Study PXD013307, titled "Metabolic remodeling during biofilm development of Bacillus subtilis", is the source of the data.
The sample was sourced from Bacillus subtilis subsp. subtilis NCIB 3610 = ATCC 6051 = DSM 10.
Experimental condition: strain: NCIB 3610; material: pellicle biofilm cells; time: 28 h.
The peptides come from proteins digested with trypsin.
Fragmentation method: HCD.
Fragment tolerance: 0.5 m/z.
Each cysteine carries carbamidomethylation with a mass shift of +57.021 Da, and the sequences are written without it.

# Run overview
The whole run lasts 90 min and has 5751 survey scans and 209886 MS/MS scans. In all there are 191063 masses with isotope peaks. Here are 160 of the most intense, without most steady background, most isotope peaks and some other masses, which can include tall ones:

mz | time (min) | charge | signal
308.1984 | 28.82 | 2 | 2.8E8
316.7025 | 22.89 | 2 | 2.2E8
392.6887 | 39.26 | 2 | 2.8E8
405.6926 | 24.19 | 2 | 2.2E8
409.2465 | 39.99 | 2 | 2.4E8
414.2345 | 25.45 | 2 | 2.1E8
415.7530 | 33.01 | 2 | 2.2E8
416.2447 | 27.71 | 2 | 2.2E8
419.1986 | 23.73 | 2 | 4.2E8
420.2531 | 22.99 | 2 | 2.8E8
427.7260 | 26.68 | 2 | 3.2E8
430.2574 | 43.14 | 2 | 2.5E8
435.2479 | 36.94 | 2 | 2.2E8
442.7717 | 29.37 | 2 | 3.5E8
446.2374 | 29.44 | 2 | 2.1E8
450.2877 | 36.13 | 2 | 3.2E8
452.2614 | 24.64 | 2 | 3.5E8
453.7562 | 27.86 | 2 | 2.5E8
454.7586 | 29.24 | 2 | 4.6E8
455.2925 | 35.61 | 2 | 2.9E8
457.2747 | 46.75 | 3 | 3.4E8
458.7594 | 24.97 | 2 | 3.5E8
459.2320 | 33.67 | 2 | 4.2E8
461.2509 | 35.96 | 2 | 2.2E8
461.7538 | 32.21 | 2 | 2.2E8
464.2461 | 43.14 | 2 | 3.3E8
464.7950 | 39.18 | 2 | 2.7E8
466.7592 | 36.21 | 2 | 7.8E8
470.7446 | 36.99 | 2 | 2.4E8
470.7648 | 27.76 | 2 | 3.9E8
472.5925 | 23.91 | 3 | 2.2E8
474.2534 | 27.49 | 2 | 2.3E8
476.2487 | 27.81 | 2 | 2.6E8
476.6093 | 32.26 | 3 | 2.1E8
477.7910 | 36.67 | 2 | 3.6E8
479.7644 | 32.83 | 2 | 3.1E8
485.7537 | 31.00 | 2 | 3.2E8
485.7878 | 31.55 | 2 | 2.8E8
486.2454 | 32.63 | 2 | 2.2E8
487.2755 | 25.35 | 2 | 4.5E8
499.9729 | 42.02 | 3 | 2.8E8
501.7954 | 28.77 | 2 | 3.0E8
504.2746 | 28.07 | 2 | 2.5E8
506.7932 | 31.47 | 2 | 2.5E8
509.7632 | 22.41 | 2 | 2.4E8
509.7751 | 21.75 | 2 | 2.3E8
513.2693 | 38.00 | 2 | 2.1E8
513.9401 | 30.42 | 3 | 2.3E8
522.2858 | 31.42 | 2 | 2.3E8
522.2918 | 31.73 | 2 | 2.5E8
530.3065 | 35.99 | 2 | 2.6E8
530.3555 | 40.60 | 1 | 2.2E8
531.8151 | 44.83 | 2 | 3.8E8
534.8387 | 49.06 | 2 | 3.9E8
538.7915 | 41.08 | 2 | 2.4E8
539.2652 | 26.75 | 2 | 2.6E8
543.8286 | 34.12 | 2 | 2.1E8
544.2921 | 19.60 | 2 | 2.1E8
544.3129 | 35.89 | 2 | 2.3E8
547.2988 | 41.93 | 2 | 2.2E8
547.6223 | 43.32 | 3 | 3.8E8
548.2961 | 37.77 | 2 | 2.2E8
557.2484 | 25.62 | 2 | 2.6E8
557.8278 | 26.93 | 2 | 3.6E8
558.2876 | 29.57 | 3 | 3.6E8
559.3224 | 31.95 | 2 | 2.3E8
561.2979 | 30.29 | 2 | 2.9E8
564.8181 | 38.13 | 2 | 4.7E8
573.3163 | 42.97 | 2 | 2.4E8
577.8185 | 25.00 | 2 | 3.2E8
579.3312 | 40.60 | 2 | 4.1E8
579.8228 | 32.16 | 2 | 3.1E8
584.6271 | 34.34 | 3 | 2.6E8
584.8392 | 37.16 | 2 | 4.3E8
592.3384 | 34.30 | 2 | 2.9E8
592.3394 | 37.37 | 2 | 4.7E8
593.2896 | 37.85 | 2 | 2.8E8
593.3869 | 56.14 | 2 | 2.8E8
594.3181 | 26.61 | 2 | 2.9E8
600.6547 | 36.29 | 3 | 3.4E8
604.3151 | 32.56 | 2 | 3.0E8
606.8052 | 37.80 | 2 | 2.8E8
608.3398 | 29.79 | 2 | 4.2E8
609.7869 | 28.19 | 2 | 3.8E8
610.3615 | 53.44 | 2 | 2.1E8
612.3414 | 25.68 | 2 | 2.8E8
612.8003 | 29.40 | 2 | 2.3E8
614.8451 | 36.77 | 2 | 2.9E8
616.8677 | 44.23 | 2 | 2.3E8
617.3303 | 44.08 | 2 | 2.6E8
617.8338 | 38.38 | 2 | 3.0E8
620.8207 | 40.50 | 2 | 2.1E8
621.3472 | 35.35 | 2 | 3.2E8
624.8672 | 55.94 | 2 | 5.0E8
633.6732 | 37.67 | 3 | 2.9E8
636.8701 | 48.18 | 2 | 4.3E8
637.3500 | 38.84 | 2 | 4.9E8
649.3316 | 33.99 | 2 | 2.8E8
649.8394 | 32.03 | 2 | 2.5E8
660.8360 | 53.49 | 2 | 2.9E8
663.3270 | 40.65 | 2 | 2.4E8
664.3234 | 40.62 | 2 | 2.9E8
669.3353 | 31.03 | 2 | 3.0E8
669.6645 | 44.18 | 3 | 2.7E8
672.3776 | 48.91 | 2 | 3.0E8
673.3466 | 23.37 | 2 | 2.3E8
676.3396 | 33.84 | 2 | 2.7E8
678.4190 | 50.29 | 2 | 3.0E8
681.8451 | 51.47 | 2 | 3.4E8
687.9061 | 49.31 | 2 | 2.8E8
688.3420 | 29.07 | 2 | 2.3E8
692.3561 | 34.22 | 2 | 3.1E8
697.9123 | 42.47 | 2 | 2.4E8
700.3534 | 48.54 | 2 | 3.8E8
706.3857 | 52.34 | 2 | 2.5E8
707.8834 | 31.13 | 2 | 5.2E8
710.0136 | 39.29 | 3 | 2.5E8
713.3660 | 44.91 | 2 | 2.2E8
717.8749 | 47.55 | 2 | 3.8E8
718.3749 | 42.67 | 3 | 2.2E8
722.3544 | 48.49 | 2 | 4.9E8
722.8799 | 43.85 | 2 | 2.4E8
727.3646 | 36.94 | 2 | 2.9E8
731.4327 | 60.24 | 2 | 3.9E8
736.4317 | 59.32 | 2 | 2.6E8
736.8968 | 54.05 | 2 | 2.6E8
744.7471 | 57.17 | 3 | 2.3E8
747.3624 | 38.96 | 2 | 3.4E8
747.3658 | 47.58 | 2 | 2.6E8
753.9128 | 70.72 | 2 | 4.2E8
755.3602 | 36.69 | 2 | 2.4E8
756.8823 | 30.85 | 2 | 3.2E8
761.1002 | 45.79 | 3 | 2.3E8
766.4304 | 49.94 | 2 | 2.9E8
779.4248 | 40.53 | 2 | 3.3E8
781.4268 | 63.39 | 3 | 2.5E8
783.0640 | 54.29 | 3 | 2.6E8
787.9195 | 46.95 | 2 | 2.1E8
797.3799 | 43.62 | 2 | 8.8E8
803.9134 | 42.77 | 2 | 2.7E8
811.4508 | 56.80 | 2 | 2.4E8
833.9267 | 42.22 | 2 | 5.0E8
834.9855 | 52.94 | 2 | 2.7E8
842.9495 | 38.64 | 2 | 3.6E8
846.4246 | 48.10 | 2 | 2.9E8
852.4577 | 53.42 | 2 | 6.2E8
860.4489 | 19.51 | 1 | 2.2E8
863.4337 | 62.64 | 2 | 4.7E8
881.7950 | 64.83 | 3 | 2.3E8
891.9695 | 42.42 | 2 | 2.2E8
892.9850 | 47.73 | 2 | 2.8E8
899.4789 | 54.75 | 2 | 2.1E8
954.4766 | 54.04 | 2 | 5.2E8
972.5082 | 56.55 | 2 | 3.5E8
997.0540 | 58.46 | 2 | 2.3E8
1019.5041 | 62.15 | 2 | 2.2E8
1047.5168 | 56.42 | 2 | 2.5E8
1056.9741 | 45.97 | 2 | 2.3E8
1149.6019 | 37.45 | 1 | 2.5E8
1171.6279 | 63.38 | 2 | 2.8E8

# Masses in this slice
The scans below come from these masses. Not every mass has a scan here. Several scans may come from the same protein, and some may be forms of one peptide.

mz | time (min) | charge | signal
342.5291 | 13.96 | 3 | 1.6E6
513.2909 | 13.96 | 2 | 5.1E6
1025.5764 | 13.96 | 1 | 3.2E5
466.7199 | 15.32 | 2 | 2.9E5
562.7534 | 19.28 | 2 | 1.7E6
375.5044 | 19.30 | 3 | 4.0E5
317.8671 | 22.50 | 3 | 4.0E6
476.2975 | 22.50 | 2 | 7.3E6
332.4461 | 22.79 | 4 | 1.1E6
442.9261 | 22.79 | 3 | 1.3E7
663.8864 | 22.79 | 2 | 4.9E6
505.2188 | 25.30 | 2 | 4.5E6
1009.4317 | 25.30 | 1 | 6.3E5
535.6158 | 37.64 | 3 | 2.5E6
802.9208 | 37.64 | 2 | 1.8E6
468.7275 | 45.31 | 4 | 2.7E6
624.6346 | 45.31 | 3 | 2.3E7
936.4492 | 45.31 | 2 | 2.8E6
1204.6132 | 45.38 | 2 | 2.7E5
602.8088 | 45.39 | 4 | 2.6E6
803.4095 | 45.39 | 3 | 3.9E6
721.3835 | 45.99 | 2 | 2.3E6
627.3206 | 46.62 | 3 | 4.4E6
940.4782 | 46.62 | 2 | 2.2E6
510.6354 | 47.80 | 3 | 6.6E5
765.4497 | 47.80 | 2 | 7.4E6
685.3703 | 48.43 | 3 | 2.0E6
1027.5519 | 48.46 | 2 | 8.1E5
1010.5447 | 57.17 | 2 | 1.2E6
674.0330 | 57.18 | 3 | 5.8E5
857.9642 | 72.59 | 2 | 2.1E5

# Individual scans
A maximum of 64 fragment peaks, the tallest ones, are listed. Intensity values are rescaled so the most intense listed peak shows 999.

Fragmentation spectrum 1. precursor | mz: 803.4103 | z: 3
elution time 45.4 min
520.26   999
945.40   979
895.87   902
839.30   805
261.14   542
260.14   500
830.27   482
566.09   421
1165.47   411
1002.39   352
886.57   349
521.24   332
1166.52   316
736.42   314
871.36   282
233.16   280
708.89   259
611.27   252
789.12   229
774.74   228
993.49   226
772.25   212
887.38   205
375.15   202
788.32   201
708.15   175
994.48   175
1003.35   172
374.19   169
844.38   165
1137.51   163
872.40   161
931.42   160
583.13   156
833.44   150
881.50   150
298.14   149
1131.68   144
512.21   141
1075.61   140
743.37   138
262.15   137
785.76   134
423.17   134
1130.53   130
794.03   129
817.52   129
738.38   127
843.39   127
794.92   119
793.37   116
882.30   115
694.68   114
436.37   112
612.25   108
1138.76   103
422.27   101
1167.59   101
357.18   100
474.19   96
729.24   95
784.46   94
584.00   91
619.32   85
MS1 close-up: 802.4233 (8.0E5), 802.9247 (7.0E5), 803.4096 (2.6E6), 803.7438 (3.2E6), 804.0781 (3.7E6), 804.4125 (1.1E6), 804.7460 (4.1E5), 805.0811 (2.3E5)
Fragment matches: y2+ +IK = 260.14 | y3+ +Y = 423.17 | y4+ +P = 520.26 | y4++ = 261.14 | y5+ +V = 619.32 | y7+ +TL = 833.44 | y8+ +C = 993.49 | y9+ +H = 1130.53 | y18+++ = 736.42 | b7+ = 772.25 | b8+ +V = 871.36 | b8++ = 436.37 | b9+ +M = 1002.39 | b10+ +Y = 1165.47 | b10++ = 583.13 | b13++ +IHC = 788.32 | b14++ +T = 839.30 | b15++ +L = 895.87 | b16++ +V = 945.40 | b19++ +PYI = 1131.68 | b5-NH3+ = 512.21 | b15-H2O++ = 886.57 | a8+ = 843.39 | y4+ M+1 = 521.24 | b8+ M+1 = 872.40 | y8+ M+1 = 994.48 | b9+ M+1 = 1003.35 | b10+ M+1 = 1166.52
Match: SDIGRENVMYIHCTLVPYIK
Confidence in the match: 0.99
From: CTP synthase (pyrG, P13242)

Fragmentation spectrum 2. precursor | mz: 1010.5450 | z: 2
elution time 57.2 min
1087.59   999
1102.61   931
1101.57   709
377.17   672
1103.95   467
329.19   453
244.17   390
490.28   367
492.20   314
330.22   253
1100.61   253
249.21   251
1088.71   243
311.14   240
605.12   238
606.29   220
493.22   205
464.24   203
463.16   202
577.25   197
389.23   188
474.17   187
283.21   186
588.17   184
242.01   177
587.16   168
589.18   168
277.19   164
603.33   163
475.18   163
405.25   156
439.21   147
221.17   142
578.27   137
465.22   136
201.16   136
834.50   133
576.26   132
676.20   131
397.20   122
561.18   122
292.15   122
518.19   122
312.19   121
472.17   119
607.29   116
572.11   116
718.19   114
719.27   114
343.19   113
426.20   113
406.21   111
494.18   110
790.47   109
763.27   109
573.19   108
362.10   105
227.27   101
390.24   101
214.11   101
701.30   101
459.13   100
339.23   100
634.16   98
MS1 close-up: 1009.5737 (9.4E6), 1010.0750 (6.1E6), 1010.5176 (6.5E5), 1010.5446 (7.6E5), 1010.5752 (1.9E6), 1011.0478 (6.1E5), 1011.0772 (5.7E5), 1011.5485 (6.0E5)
Fragment matches: y3+ +TIR = 389.23 | y4+ +E = 518.19 | y9+ = 1087.59 | b2+ +TF = 249.21 | b3+ +Q = 377.17 | b4+ +I = 490.28 | b5+ +I = 603.33 | b4-H2O+ = 472.17 | a2+ = 221.17 | y9+ M+1 = 1088.71
Match: TFQIITTQPELMVETIR
Confidence in the match: 0.90
From: UPF0750 membrane protein YdeO (ydeO, P96672)

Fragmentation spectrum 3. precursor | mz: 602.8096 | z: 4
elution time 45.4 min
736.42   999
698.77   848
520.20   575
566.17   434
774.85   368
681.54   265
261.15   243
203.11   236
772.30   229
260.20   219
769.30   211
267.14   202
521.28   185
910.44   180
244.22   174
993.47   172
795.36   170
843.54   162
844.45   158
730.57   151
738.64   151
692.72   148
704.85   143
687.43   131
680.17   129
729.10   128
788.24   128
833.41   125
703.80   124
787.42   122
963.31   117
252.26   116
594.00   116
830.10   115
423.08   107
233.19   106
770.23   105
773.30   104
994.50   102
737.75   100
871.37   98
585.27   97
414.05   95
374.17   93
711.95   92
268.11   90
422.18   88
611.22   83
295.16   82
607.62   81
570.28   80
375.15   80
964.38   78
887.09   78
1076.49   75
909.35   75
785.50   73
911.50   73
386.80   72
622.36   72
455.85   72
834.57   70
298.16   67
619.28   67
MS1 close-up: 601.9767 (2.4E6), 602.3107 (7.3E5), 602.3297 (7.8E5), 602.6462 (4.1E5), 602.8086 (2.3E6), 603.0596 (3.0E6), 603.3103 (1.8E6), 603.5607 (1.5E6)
Same neutral mass as scan 1, in a different charge state and at about the same time. The peaks in common include scan 1's b8+, b13++, y2+, y3+, y4+, y5+, y7+ and y18+++.
Fragment matches: y2+ +IK = 260.20 | y3+ +Y = 423.08 | y4+ +P = 520.20 | y5+ +V = 619.28 | y7+ +TL = 833.41 | y9++ +HC = 566.17 | y10++ +I = 622.36 | y11++ +Y = 703.80 | y12++ +M = 769.30 | y17+++ = 698.77 | y18+++ +I = 736.42 | y19+++ +D = 774.85 | b2+ +SD = 203.11 | b7+ = 772.30 | b7++ = 386.80 | b8+ +V = 871.37 | b13++ = 788.24 | b3-H2O+ = 298.16 | y8+ or b17++ = 993.47 | y4+ M+1 = 521.28 | b7+ M+1 = 773.30 | y7+ M+1 = 834.57
Match: SDIGRENVMYIHCTLVPYIK
Confidence in the match: 0.99
From: CTP synthase (pyrG, P13242)

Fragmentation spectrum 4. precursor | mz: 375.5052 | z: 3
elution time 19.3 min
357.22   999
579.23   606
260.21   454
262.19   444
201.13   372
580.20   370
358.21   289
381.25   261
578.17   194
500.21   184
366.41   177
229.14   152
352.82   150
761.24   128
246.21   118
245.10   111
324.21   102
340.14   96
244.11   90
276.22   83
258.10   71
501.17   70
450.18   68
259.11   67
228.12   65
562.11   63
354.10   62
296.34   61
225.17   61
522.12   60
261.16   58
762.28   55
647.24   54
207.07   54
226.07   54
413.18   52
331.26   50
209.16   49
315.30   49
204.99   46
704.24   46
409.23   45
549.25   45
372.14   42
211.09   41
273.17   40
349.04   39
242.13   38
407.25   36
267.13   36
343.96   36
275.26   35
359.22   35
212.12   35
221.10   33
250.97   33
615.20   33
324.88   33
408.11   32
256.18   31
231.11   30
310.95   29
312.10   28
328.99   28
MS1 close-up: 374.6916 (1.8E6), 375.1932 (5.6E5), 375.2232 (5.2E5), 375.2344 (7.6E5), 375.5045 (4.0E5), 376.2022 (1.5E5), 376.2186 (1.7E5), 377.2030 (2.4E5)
Fragment matches: y2+ +EK = 276.22 | y3+ +H = 413.18 | y4+ +S = 500.21 | y5+ +F = 647.24 | y5++ = 324.21 | y6++ +G = 352.82 | y7+ +G = 761.24 | y7++ = 381.25 | b2+ +EA = 201.13 | y4+ M+1 = 501.17 | y7+ M+1 = 762.28
Match: EAYGGFSHEK
Confidence in the match: 0.99
From: UPF0750 membrane protein YdeO (ydeO, P96672)

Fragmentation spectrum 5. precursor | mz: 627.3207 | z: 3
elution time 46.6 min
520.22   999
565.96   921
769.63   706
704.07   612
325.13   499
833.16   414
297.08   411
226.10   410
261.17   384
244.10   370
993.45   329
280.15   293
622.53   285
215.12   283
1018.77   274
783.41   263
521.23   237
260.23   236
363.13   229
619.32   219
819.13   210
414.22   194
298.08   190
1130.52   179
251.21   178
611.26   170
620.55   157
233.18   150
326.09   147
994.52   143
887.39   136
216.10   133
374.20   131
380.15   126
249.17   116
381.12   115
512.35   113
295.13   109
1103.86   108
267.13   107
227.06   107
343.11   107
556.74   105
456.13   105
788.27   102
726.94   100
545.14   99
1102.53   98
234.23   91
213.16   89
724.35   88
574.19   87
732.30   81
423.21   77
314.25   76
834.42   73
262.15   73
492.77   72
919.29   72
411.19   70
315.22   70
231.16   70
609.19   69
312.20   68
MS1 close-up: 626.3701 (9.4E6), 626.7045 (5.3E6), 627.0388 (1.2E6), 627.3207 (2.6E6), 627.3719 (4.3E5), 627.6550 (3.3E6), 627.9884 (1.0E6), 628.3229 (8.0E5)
Compared with scan 1, the neutral mass is about 528.27 Da lighter. Shared peaks include that scan's y2+, y3+, y4+, y5+, y8+ and y9+. Shifted by that mass: scan 1's b7+ to 244.10 (b2+ here), b8+ to 343.11 (b3+ here).
Fragment matches: y2+ +IK = 260.23 | y3+ +Y = 423.21 | y4+ +P = 520.22 | y5+ +V = 619.32 | y8+ +CTL = 993.45 | y9+ +H = 1130.52 | y9++ = 565.96 | y11++ +YI = 704.07 | y12++ +M = 769.63 | y13++ +V = 819.13 | b2+ +EN = 244.10 | b3+ +V = 343.11 | b7+ = 887.39 | y9-H2O++ = 556.74 | b2-H2O+ = 226.10 | b3-H2O+ = 325.13 | b4-H2O+ = 456.13 | a5+ = 609.19 | y10++ or b10-H2O++ = 622.53 | y6+ or b6-H2O+ = 732.30 | y4+ M+1 = 521.23 | y8+ M+1 = 994.52
Match: ENVMYIHCTLVPYIK
Confidence in the match: 0.99
From: CTP synthase (pyrG, P13242)

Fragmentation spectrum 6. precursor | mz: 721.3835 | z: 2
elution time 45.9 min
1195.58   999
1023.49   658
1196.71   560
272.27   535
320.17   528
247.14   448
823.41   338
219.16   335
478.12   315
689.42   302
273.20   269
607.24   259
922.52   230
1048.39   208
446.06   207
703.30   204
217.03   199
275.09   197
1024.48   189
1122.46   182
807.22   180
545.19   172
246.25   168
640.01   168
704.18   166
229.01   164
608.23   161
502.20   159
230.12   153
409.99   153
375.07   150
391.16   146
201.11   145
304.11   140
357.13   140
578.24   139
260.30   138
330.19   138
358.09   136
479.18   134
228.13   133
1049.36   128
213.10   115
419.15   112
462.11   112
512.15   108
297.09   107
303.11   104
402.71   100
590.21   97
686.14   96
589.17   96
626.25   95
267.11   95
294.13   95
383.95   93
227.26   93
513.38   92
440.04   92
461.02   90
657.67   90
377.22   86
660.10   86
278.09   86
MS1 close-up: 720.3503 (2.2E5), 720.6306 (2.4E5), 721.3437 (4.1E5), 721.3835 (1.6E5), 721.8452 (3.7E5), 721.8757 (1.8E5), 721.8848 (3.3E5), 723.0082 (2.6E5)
Fragment matches: y2+ +VK = 246.25 | y3+ +E = 375.07 | y4+ +A = 446.06 | y5+ +V = 545.19 | y7+ +YD = 823.41 | y8+ +V = 922.52 | y9+ +T = 1023.49 | y10+ +V = 1122.46 | b3+ +TAF = 320.17 | b4+ +V = 419.15 | y2-H2O+ = 228.13 | y3-H2O+ = 357.13 | b5-H2O+ = 502.20 | a4+ = 391.16 | y9+ M+1 = 1024.48
Match: TAFVTVYDVAEVK
Confidence in the match: 0.99
From: UPF0750 membrane protein YdeO (ydeO, P96672)

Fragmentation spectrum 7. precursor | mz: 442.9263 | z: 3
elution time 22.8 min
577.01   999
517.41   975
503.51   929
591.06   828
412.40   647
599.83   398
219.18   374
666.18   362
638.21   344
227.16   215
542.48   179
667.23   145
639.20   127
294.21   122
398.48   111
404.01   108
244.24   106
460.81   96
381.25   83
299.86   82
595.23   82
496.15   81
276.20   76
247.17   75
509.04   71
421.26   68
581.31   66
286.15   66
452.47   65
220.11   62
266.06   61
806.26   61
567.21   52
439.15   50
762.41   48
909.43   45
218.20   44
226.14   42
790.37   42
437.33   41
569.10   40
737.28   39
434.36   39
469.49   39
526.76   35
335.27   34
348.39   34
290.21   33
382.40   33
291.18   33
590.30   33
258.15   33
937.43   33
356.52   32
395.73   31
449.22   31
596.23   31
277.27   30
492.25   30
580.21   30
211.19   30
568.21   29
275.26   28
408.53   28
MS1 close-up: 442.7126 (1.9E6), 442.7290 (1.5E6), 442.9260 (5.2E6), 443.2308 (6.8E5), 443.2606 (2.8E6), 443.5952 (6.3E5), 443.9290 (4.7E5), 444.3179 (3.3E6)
Fragment matches: y2+ +FK = 294.21 | y9++ = 542.48 | b2+ +SR = 244.24 | b5++ +PTR = 299.86 | b6++ +P = 348.39 | b7++ +Q = 412.40 | b8++ +P = 460.81 | b9++ +L = 517.41 | b10++ +F = 591.06 | y2-H2O+ = 276.20 | b2-H2O+ = 226.14 | b2-NH3+ = 227.16
Match: SRPTRPQPLFK
Confidence in the match: 0.99
From: CTP synthase (pyrG, P13242)

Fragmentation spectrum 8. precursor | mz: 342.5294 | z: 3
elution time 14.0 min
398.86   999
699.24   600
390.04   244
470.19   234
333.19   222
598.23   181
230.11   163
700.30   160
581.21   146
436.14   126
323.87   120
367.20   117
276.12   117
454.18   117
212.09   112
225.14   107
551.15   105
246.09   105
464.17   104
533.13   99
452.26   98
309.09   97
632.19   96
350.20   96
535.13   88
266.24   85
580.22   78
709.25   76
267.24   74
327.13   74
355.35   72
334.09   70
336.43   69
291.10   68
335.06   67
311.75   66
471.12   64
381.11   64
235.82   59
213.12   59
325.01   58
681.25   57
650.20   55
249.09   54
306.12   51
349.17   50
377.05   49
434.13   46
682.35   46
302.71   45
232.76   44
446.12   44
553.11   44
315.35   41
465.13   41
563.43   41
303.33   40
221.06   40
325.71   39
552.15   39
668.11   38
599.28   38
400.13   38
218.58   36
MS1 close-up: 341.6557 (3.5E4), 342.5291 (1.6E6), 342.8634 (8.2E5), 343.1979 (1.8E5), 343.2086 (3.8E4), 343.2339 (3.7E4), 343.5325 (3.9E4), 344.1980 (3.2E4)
Fragment matches: y2+ +VK = 246.09 | y3+ +S = 333.19 | y4+ +H = 470.19 | y5+ +Q = 598.23 | y6+ +T = 699.24 | y6++ = 350.20 | y7++ +P = 398.86 | y7+++ = 266.24 | b2+ +TK = 230.11 | b3+ +P = 327.13 | y5-NH3+ = 581.21 | b2-H2O+ = 212.09 | b3-H2O+ or y8+++ = 309.09 | y4+ M+1 = 471.12 | y5+ M+1 = 599.28 | y6+ M+1 = 700.30
Match: TKPTQHSVK
Confidence in the match: 0.99
From: CTP synthase (pyrG, P13242)

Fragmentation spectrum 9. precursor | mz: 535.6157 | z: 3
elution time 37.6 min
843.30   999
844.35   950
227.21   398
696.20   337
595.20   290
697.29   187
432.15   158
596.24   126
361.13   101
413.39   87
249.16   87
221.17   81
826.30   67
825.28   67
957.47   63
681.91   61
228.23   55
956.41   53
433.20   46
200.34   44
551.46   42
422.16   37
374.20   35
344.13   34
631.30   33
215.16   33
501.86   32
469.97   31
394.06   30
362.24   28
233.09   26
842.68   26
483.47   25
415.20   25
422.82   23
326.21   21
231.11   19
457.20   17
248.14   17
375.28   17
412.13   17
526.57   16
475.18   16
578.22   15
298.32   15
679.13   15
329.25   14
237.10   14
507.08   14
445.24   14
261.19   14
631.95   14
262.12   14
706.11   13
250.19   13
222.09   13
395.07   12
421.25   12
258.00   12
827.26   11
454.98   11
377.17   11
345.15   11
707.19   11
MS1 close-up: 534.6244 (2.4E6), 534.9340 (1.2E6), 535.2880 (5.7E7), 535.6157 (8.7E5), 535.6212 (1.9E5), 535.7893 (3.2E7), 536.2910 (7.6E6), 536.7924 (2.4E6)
Fragment matches: y8++ = 501.86 | y9++ +V = 551.46 | y10++ +C = 631.30 | y11++ +T = 681.91 | b3+ +EIT = 344.13 | b3-H2O+ = 326.21 | a2+ = 215.16
Match: EITCVINRLEETK
Confidence in the match: 0.90
From: UPF0750 membrane protein YdeO (ydeO, P96672)

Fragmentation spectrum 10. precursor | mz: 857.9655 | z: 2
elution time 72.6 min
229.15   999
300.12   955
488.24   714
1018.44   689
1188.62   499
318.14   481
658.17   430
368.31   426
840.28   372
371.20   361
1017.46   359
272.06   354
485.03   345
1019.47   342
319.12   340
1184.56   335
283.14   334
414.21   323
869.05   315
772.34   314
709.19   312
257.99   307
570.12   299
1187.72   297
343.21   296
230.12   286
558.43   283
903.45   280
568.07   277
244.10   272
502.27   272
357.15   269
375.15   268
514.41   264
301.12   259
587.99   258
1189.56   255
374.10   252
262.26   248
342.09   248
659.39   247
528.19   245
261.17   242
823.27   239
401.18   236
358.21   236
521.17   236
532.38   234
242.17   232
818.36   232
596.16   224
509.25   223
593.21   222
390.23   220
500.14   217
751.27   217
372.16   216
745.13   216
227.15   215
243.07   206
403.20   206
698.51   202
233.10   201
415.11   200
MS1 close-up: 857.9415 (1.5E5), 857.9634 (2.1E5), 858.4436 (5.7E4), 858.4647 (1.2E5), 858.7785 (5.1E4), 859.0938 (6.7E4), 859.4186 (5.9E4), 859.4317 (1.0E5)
Fragment matches: y2+ +SR = 262.26 | y3+ +L = 375.15 | y4+ +L = 488.24 | y6+ +AV = 658.17 | y9+ +DML = 1017.46 | y9++ = 509.25 | y11+ +GI = 1187.72 | y15++ = 772.34 | b3+ +NGG = 229.15 | b4+ +A = 300.12 | b6+ +LD = 528.19 | b8+ +GI = 698.51 | y2-H2O+ = 244.10 | y3-H2O+ = 357.15 | b4-NH3+ = 283.14 | b7-NH3+ = 568.07 | a6+ = 500.14
Match: NGGALDGIDMLAVLLSR
Confidence in the match: 0.99
From: UPF0750 membrane protein YdeO (ydeO, P96672)

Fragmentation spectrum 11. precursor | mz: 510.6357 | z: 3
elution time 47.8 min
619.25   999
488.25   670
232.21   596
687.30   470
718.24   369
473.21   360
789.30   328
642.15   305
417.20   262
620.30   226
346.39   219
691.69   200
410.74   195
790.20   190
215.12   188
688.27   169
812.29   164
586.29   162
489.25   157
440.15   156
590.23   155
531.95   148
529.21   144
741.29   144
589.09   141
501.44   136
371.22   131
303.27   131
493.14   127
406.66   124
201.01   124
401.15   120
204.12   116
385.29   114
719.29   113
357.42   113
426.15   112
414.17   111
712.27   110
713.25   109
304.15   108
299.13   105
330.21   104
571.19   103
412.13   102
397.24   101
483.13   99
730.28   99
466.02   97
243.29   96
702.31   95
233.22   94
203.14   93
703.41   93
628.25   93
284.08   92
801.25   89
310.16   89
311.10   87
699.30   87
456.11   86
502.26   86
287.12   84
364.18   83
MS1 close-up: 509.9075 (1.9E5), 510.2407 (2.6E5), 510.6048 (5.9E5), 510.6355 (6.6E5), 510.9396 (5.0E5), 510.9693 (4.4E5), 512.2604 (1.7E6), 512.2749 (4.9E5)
Fragment matches: y2+ +GK = 204.12 | y3+ +V = 303.27 | y5+ +GL = 473.21 | y6+ +I = 586.29 | y7+ +T = 687.30 | b4+ = 414.17 | b7+ +SQT = 730.28 | b10++ +ITI = 529.21 | b3-NH3+ = 284.08 | y7+ M+1 = 688.27
Match: VSNLSQTITIGLVGK
Confidence in the match: 0.99
From: CTP synthase (pyrG, P13242)

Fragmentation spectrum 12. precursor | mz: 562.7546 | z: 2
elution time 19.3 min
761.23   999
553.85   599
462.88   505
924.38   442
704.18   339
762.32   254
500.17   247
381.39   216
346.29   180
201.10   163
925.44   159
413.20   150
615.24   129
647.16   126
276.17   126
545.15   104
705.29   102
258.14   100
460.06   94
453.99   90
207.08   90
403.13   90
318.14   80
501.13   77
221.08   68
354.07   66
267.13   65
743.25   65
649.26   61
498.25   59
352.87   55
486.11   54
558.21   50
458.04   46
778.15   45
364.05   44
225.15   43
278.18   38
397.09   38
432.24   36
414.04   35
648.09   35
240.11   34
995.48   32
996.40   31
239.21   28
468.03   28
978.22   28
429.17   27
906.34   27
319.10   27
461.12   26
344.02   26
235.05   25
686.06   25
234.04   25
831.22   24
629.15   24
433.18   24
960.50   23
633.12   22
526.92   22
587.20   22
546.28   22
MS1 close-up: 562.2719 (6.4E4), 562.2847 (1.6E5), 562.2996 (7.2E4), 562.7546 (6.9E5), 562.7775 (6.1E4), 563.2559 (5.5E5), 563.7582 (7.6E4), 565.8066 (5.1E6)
Same neutral mass as scan 4, at another charge and at about the same time. Recurring here: that scan's b2+, y2+, y3+, y4+, y5+, y7+ and y7++.
Fragment matches: y2+ +EK = 276.17 | y3+ +H = 413.20 | y4+ +S = 500.17 | y5+ +F = 647.16 | y6+ +G = 704.18 | y7+ +G = 761.23 | y7++ = 381.39 | y8+ +Y = 924.38 | y8++ = 462.88 | y9+ +A = 995.48 | b2+ +EA = 201.10 | b3+ +Y = 364.05 | y2-H2O+ = 258.14 | y7-H2O+ = 743.25 | y8-H2O+ = 906.34 | b3-H2O+ = 346.29 | b4-H2O+ = 403.13 | b5-H2O+ = 460.06 | b8-H2O+ = 831.22 | precursor-H2O++ = 553.85 | y3+ M+1 = 414.04 | b5-H2O+ M+1 = 461.12 | y4+ M+1 = 501.13 | y5+ M+1 = 648.09 | y6+ M+1 = 705.29 | y7+ M+1 = 762.32 | y8+ M+1 = 925.44
Match: EAYGGFSHEK
Confidence in the match: 0.99
From: UPF0750 membrane protein YdeO (ydeO, P96672)

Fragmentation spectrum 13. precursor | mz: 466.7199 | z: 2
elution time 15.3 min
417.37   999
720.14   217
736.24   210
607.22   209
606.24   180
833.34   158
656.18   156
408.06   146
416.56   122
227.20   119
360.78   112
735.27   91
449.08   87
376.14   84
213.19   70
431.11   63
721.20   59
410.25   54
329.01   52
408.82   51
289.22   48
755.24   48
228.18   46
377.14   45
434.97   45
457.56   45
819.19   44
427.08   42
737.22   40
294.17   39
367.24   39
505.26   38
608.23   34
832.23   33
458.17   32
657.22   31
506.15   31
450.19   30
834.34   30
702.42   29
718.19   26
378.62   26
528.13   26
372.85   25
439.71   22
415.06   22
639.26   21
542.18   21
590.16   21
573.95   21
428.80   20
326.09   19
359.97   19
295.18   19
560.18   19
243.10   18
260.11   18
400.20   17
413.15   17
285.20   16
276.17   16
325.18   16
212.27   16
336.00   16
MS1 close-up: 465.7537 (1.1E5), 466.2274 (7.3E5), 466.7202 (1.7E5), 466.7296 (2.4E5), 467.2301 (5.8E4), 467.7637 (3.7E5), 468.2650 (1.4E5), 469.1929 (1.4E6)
Fragment matches: y2+ +M[Oxidation]K = 294.17 | y3+ +H = 431.11 | y5+ +CE = 720.14 | y5++ = 360.78 | y6+ +V = 819.19 | b2+ +LV = 213.19 | b5+ +CEH = 639.26 | y4-H2O+ = 542.18 | y5+ M+1 = 721.20
Match: LVCEHM[Oxidation]K
Confidence in the match: 0.90
From: CTP synthase (pyrG, P13242)

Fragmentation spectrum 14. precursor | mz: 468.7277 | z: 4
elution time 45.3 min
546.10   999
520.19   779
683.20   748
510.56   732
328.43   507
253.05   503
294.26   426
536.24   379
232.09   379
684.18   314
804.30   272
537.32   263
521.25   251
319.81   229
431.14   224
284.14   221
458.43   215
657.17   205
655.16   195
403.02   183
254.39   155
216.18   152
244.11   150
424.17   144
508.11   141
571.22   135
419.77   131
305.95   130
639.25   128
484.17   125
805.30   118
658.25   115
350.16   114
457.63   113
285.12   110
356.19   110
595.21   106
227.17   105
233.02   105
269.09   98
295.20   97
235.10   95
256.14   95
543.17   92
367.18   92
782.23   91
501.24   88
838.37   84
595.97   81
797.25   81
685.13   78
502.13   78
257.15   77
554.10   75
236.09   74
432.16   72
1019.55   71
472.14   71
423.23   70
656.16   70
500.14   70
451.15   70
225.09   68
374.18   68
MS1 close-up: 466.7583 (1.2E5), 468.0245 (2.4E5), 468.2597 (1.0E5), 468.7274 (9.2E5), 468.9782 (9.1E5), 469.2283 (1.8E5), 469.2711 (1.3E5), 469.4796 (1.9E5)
Fragment matches: y2+ +FK = 294.26 | y3+ +E = 423.23 | y4+ +P = 520.19 | y5+ +H = 657.17 | y6+ +F = 804.30 | y8+ +SQ = 1019.55 | y8++ = 510.56 | y9++ +A = 546.10 | y10++ +V = 595.21 | b2+ +DH = 253.05 | b3+ +P = 350.16 | b4+ +W = 536.24 | b5+ +F = 683.20 | b6+ +V = 782.23 | y5-H2O+ = 639.25 | b2-H2O+ = 235.10 | a2+ = 225.09 | y4+ M+1 = 521.25 | y5+ M+1 = 658.25 | b5+ M+1 = 684.18 | y6+ M+1 = 805.30
Match: DHPWFVASQFHPEFK
Confidence in the match: 0.99
From: CTP synthase (pyrG, P13242)

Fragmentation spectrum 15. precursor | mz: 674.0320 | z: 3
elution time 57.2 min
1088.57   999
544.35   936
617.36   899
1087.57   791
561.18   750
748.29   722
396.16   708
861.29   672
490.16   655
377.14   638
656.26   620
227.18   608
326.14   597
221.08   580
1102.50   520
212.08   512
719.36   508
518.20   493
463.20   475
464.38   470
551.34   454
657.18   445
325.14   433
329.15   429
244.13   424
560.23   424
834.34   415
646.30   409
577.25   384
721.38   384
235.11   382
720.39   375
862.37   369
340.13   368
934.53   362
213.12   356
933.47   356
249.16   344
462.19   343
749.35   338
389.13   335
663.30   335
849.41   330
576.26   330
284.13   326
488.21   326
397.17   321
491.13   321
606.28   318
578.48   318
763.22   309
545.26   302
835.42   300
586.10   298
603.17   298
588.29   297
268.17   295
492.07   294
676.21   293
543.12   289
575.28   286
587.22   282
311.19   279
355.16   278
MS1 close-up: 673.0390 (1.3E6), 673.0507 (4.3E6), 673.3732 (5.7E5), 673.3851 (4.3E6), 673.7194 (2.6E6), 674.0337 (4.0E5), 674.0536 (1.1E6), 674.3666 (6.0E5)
The same neutral mass as scan 2, in a different charge state and at about the same time. Shared peaks include that scan's b3+, b4+, b5+, y3+, y4+ and y9+.
Fragment matches: y3+ +TIR = 389.13 | y4+ +E = 518.20 | y5+ +V = 617.36 | y6+ +M = 748.29 | y7+ +L = 861.29 | y9+ +PE = 1087.57 | y9++ = 544.35 | b3+ +TFQ = 377.14 | b4+ +I = 490.16 | b5+ +I = 603.17 | b8+ +TTQ = 933.47 | a2+ = 221.08 | a5+ = 575.28 | y6+ M+1 = 749.35 | y7+ M+1 = 862.37
Match: TFQIITTQPELMVETIR
Confidence in the match: 0.99
From: UPF0750 membrane protein YdeO (ydeO, P96672)

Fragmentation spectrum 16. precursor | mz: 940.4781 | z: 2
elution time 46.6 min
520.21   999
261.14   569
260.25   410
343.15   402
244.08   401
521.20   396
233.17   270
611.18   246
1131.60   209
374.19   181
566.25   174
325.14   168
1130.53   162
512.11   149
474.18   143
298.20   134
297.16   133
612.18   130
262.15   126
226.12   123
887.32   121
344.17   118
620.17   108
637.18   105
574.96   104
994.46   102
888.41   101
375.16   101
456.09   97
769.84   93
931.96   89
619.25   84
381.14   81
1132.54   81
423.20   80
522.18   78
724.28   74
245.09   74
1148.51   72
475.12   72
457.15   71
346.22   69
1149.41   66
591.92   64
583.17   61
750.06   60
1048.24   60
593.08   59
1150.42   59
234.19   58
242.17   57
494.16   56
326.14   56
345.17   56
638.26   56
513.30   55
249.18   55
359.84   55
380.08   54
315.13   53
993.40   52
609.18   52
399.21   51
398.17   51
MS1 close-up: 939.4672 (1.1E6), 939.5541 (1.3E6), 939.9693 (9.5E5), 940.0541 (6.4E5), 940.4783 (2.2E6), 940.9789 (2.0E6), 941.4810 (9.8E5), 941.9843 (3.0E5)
The same neutral mass as scan 5, in a different charge state and at about the same time. Recurring here: scan 5's b3+, b7+, y2+, y3+, y4+, y8+, y9+ and y12++.
Fragment matches: y2+ +IK = 260.25 | y3+ +Y = 423.20 | y4+ +P = 520.21 | y8+ = 993.40 | y9+ +H = 1130.53 | y12++ +MYI = 769.84 | b2+ +EN = 244.08 | b3+ +V = 343.15 | b4+ +M = 474.18 | b5+ +Y = 637.18 | b7+ +IH = 887.32 | b9+ +CT = 1148.51 | y2-H2O+ = 242.17 | b2-H2O+ = 226.12 | b3-H2O+ = 325.14 | b4-H2O+ = 456.09 | b5-NH3+ = 620.17 | a3+ = 315.13 | a5+ = 609.18 | b5-H2O+ or y5+ = 619.25 | y4+ M+1 = 521.20 | b5+ M+1 = 638.26 | b9+ M+1 = 1149.41
Match: ENVMYIHCTLVPYIK
Confidence in the match: 0.99
From: CTP synthase (pyrG, P13242)

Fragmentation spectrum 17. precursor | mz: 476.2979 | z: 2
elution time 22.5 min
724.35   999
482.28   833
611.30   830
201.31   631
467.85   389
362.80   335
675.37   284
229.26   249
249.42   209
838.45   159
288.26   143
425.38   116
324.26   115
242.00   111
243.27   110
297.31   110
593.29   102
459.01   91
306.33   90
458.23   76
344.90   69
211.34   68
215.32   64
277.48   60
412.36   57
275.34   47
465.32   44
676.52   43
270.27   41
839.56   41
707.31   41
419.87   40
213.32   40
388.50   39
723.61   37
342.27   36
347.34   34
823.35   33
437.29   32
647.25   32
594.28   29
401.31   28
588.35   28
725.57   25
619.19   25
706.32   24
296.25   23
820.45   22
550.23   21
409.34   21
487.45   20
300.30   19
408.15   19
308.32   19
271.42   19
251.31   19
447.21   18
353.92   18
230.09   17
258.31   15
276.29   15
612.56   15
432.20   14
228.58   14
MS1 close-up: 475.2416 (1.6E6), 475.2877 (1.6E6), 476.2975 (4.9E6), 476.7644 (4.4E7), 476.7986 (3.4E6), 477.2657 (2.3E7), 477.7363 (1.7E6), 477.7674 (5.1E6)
Fragment matches: y2+ +KK = 275.34 | y5+ +TVL = 588.35 | y6+ +S = 675.37 | y7+ +Y = 838.45 | b4+ = 465.32 | y7-H2O+ = 820.45 | y6+ M+1 = 676.52 | y7+ M+1 = 839.56
Match: IYSTVLKK
Confidence in the match: 0.90
From: CTP synthase (pyrG, P13242)

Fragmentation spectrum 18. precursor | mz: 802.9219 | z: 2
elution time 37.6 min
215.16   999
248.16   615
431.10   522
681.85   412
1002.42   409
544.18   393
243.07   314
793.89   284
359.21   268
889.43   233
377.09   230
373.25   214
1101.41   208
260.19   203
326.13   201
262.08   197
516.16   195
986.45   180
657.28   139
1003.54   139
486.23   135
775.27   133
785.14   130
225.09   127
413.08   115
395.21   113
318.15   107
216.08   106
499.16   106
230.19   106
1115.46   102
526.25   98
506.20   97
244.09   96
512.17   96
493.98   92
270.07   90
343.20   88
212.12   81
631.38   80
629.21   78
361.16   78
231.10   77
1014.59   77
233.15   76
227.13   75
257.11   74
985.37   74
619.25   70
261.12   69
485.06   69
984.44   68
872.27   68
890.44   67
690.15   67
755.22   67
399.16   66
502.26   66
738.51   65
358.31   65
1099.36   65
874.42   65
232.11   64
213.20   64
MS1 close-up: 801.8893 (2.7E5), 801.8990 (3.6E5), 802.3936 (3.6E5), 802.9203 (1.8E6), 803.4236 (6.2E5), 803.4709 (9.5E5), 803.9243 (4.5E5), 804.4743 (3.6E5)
Fragment matches: y2+ +TK = 248.16 | y3+ +E = 377.09 | y4+ +E = 506.20 | y5+ +L = 619.25 | y6+ +R = 775.27 | y7+ +N = 889.43 | y8+ +I = 1002.42 | y9+ +V = 1101.41 | y10++ +C = 631.38 | y11++ +T = 681.85 | y12++ +I = 738.51 | b2+ +EI = 243.07 | b8+ = 986.45 | y3-H2O+ = 359.21 | y8-H2O+ = 984.44 | y8-NH3+ = 985.37 | b2-H2O+ = 225.09 | b3-H2O+ = 326.13 | b4-H2O+ = 486.23 | a2+ = 215.16 | precursor-H2O++ = 793.89 | y7+ M+1 = 890.44 | y8+ M+1 = 1003.54
Match: EITCVINRLEETK
Confidence in the match: 0.99
From: UPF0750 membrane protein YdeO (ydeO, P96672)

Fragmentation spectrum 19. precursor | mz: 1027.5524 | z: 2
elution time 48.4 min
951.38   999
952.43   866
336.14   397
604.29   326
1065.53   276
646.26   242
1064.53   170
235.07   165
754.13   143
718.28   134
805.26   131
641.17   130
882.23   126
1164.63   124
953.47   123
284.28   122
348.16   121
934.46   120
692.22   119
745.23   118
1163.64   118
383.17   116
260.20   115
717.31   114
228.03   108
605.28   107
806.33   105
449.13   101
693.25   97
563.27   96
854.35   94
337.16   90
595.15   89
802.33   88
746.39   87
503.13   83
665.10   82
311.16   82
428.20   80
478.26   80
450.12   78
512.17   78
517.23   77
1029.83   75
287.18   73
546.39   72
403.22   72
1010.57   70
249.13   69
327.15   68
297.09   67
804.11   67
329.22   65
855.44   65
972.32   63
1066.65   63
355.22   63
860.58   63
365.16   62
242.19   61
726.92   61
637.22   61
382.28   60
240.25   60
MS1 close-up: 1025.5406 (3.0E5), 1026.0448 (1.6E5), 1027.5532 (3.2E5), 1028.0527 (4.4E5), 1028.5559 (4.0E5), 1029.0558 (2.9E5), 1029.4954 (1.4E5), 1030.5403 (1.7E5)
Fragment matches: y2+ +LK = 260.20 | y4+ +NE = 503.13 | y5+ +T = 604.29 | y6+ +I = 717.31 | y7+ +H = 854.35 | y8+ +P = 951.38 | y9+ +I = 1064.53 | y10+ +V = 1163.64 | b3+ +GDY = 336.14 | b4+ +L = 449.13 | b6+ +GG = 563.27 | y2-H2O+ = 242.19 | y8-NH3+ = 934.46 | b7-H2O+ = 646.26 | b8-H2O+ = 745.23 | b10-H2O+ = 972.32 | a5+ = 478.26 | y5+ M+1 = 605.28 | y7+ M+1 = 855.44
Match: GDYLGGTVQVIPHITNELK
Confidence in the match: 0.99
From: CTP synthase (pyrG, P13242)

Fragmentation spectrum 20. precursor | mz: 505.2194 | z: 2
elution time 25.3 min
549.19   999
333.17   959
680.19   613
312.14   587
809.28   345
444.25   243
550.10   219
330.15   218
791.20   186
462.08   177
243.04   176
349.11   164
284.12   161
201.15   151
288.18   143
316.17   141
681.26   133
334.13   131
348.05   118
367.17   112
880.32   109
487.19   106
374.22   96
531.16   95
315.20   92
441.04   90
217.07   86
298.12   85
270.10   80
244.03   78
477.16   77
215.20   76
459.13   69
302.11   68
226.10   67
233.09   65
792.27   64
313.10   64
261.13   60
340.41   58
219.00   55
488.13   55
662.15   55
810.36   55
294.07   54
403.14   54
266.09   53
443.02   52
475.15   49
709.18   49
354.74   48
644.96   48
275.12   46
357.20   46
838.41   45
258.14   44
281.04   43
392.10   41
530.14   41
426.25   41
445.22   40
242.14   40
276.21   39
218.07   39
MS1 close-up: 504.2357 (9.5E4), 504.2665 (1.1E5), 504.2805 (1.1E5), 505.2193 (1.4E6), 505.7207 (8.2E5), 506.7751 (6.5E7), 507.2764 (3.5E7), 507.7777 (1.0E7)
Fragment matches: y2+ +WK = 333.17 | y3+ +E = 462.08 | y4+ +S = 549.19 | y4++ = 275.12 | y5+ +M = 680.19 | y6+ +E = 809.28 | y7+ +A = 880.32 | b2+ +EA = 201.15 | b3+ +E = 330.15 | y2-H2O+ = 315.20 | y2-NH3+ = 316.17 | y3-H2O+ = 444.25 | y5-H2O+ = 662.15 | b3-H2O+ = 312.14 | b4-H2O+ = 443.02 | b5-H2O+ = 530.14 | a3+ = 302.11 | y4+ M+1 = 550.10 | y5+ M+1 = 681.26 | y6+ M+1 = 810.36
Match: EAEMSEWK
Confidence in the match: 0.99
From: CTP synthase (pyrG, P13242)

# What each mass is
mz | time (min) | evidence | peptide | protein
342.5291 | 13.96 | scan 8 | TKPTQHSVK | pyrG
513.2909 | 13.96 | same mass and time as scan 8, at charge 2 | TKPTQHSVK | pyrG
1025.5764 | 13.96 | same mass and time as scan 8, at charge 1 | TKPTQHSVK | pyrG
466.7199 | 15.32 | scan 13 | LVCEHM[Oxidation]K | pyrG
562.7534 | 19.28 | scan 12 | EAYGGFSHEK | ydeO
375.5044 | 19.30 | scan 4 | EAYGGFSHEK | ydeO
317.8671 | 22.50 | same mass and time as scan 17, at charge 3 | IYSTVLKK | pyrG
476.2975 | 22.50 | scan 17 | IYSTVLKK | pyrG
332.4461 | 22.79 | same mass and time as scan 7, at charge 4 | SRPTRPQPLFK | pyrG
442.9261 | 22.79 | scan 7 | SRPTRPQPLFK | pyrG
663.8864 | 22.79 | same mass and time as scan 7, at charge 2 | SRPTRPQPLFK | pyrG
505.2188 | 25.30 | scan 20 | EAEMSEWK | pyrG
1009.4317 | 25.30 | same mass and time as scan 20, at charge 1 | EAEMSEWK | pyrG
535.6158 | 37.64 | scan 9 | EITCVINRLEETK | ydeO
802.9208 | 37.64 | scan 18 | EITCVINRLEETK | ydeO
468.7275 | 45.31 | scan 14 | DHPWFVASQFHPEFK | pyrG
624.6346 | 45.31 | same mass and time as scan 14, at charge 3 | DHPWFVASQFHPEFK | pyrG
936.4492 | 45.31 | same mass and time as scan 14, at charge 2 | DHPWFVASQFHPEFK | pyrG
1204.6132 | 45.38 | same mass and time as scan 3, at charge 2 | SDIGRENVMYIHCTLVPYIK | pyrG
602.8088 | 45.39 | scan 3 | SDIGRENVMYIHCTLVPYIK | pyrG
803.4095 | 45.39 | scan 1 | SDIGRENVMYIHCTLVPYIK | pyrG
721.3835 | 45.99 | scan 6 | TAFVTVYDVAEVK | ydeO
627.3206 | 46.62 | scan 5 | ENVMYIHCTLVPYIK | pyrG
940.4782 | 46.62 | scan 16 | ENVMYIHCTLVPYIK | pyrG
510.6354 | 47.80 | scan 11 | VSNLSQTITIGLVGK | pyrG
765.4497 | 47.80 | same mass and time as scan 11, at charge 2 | VSNLSQTITIGLVGK | pyrG
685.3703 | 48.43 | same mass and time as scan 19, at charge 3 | GDYLGGTVQVIPHITNELK | pyrG
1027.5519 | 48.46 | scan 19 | GDYLGGTVQVIPHITNELK | pyrG
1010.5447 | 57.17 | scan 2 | TFQIITTQPELMVETIR | ydeO
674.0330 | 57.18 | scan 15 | TFQIITTQPELMVETIR | ydeO
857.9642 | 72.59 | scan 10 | NGGALDGIDMLAVLLSR | ydeO

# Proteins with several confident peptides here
- Scans 1, 3, 5, 7, 8, 11, 13, 14, 16, 17, 19 and 20: 10 peptides of CTP synthase (pyrG, P13242). These scans cover residues 94-101, 105-123, 163-182, 189-197, 260-266, 271-278, 284-298 and 497-522 of its 535 residues.
- Scans 2, 4, 6, 9, 10, 12, 15 and 18: 5 peptides of UPF0750 membrane protein YdeO (ydeO, P96672). These scans cover residues 134-150, 206-222, 233-242, 245-257 and 268-280 of its 290 residues.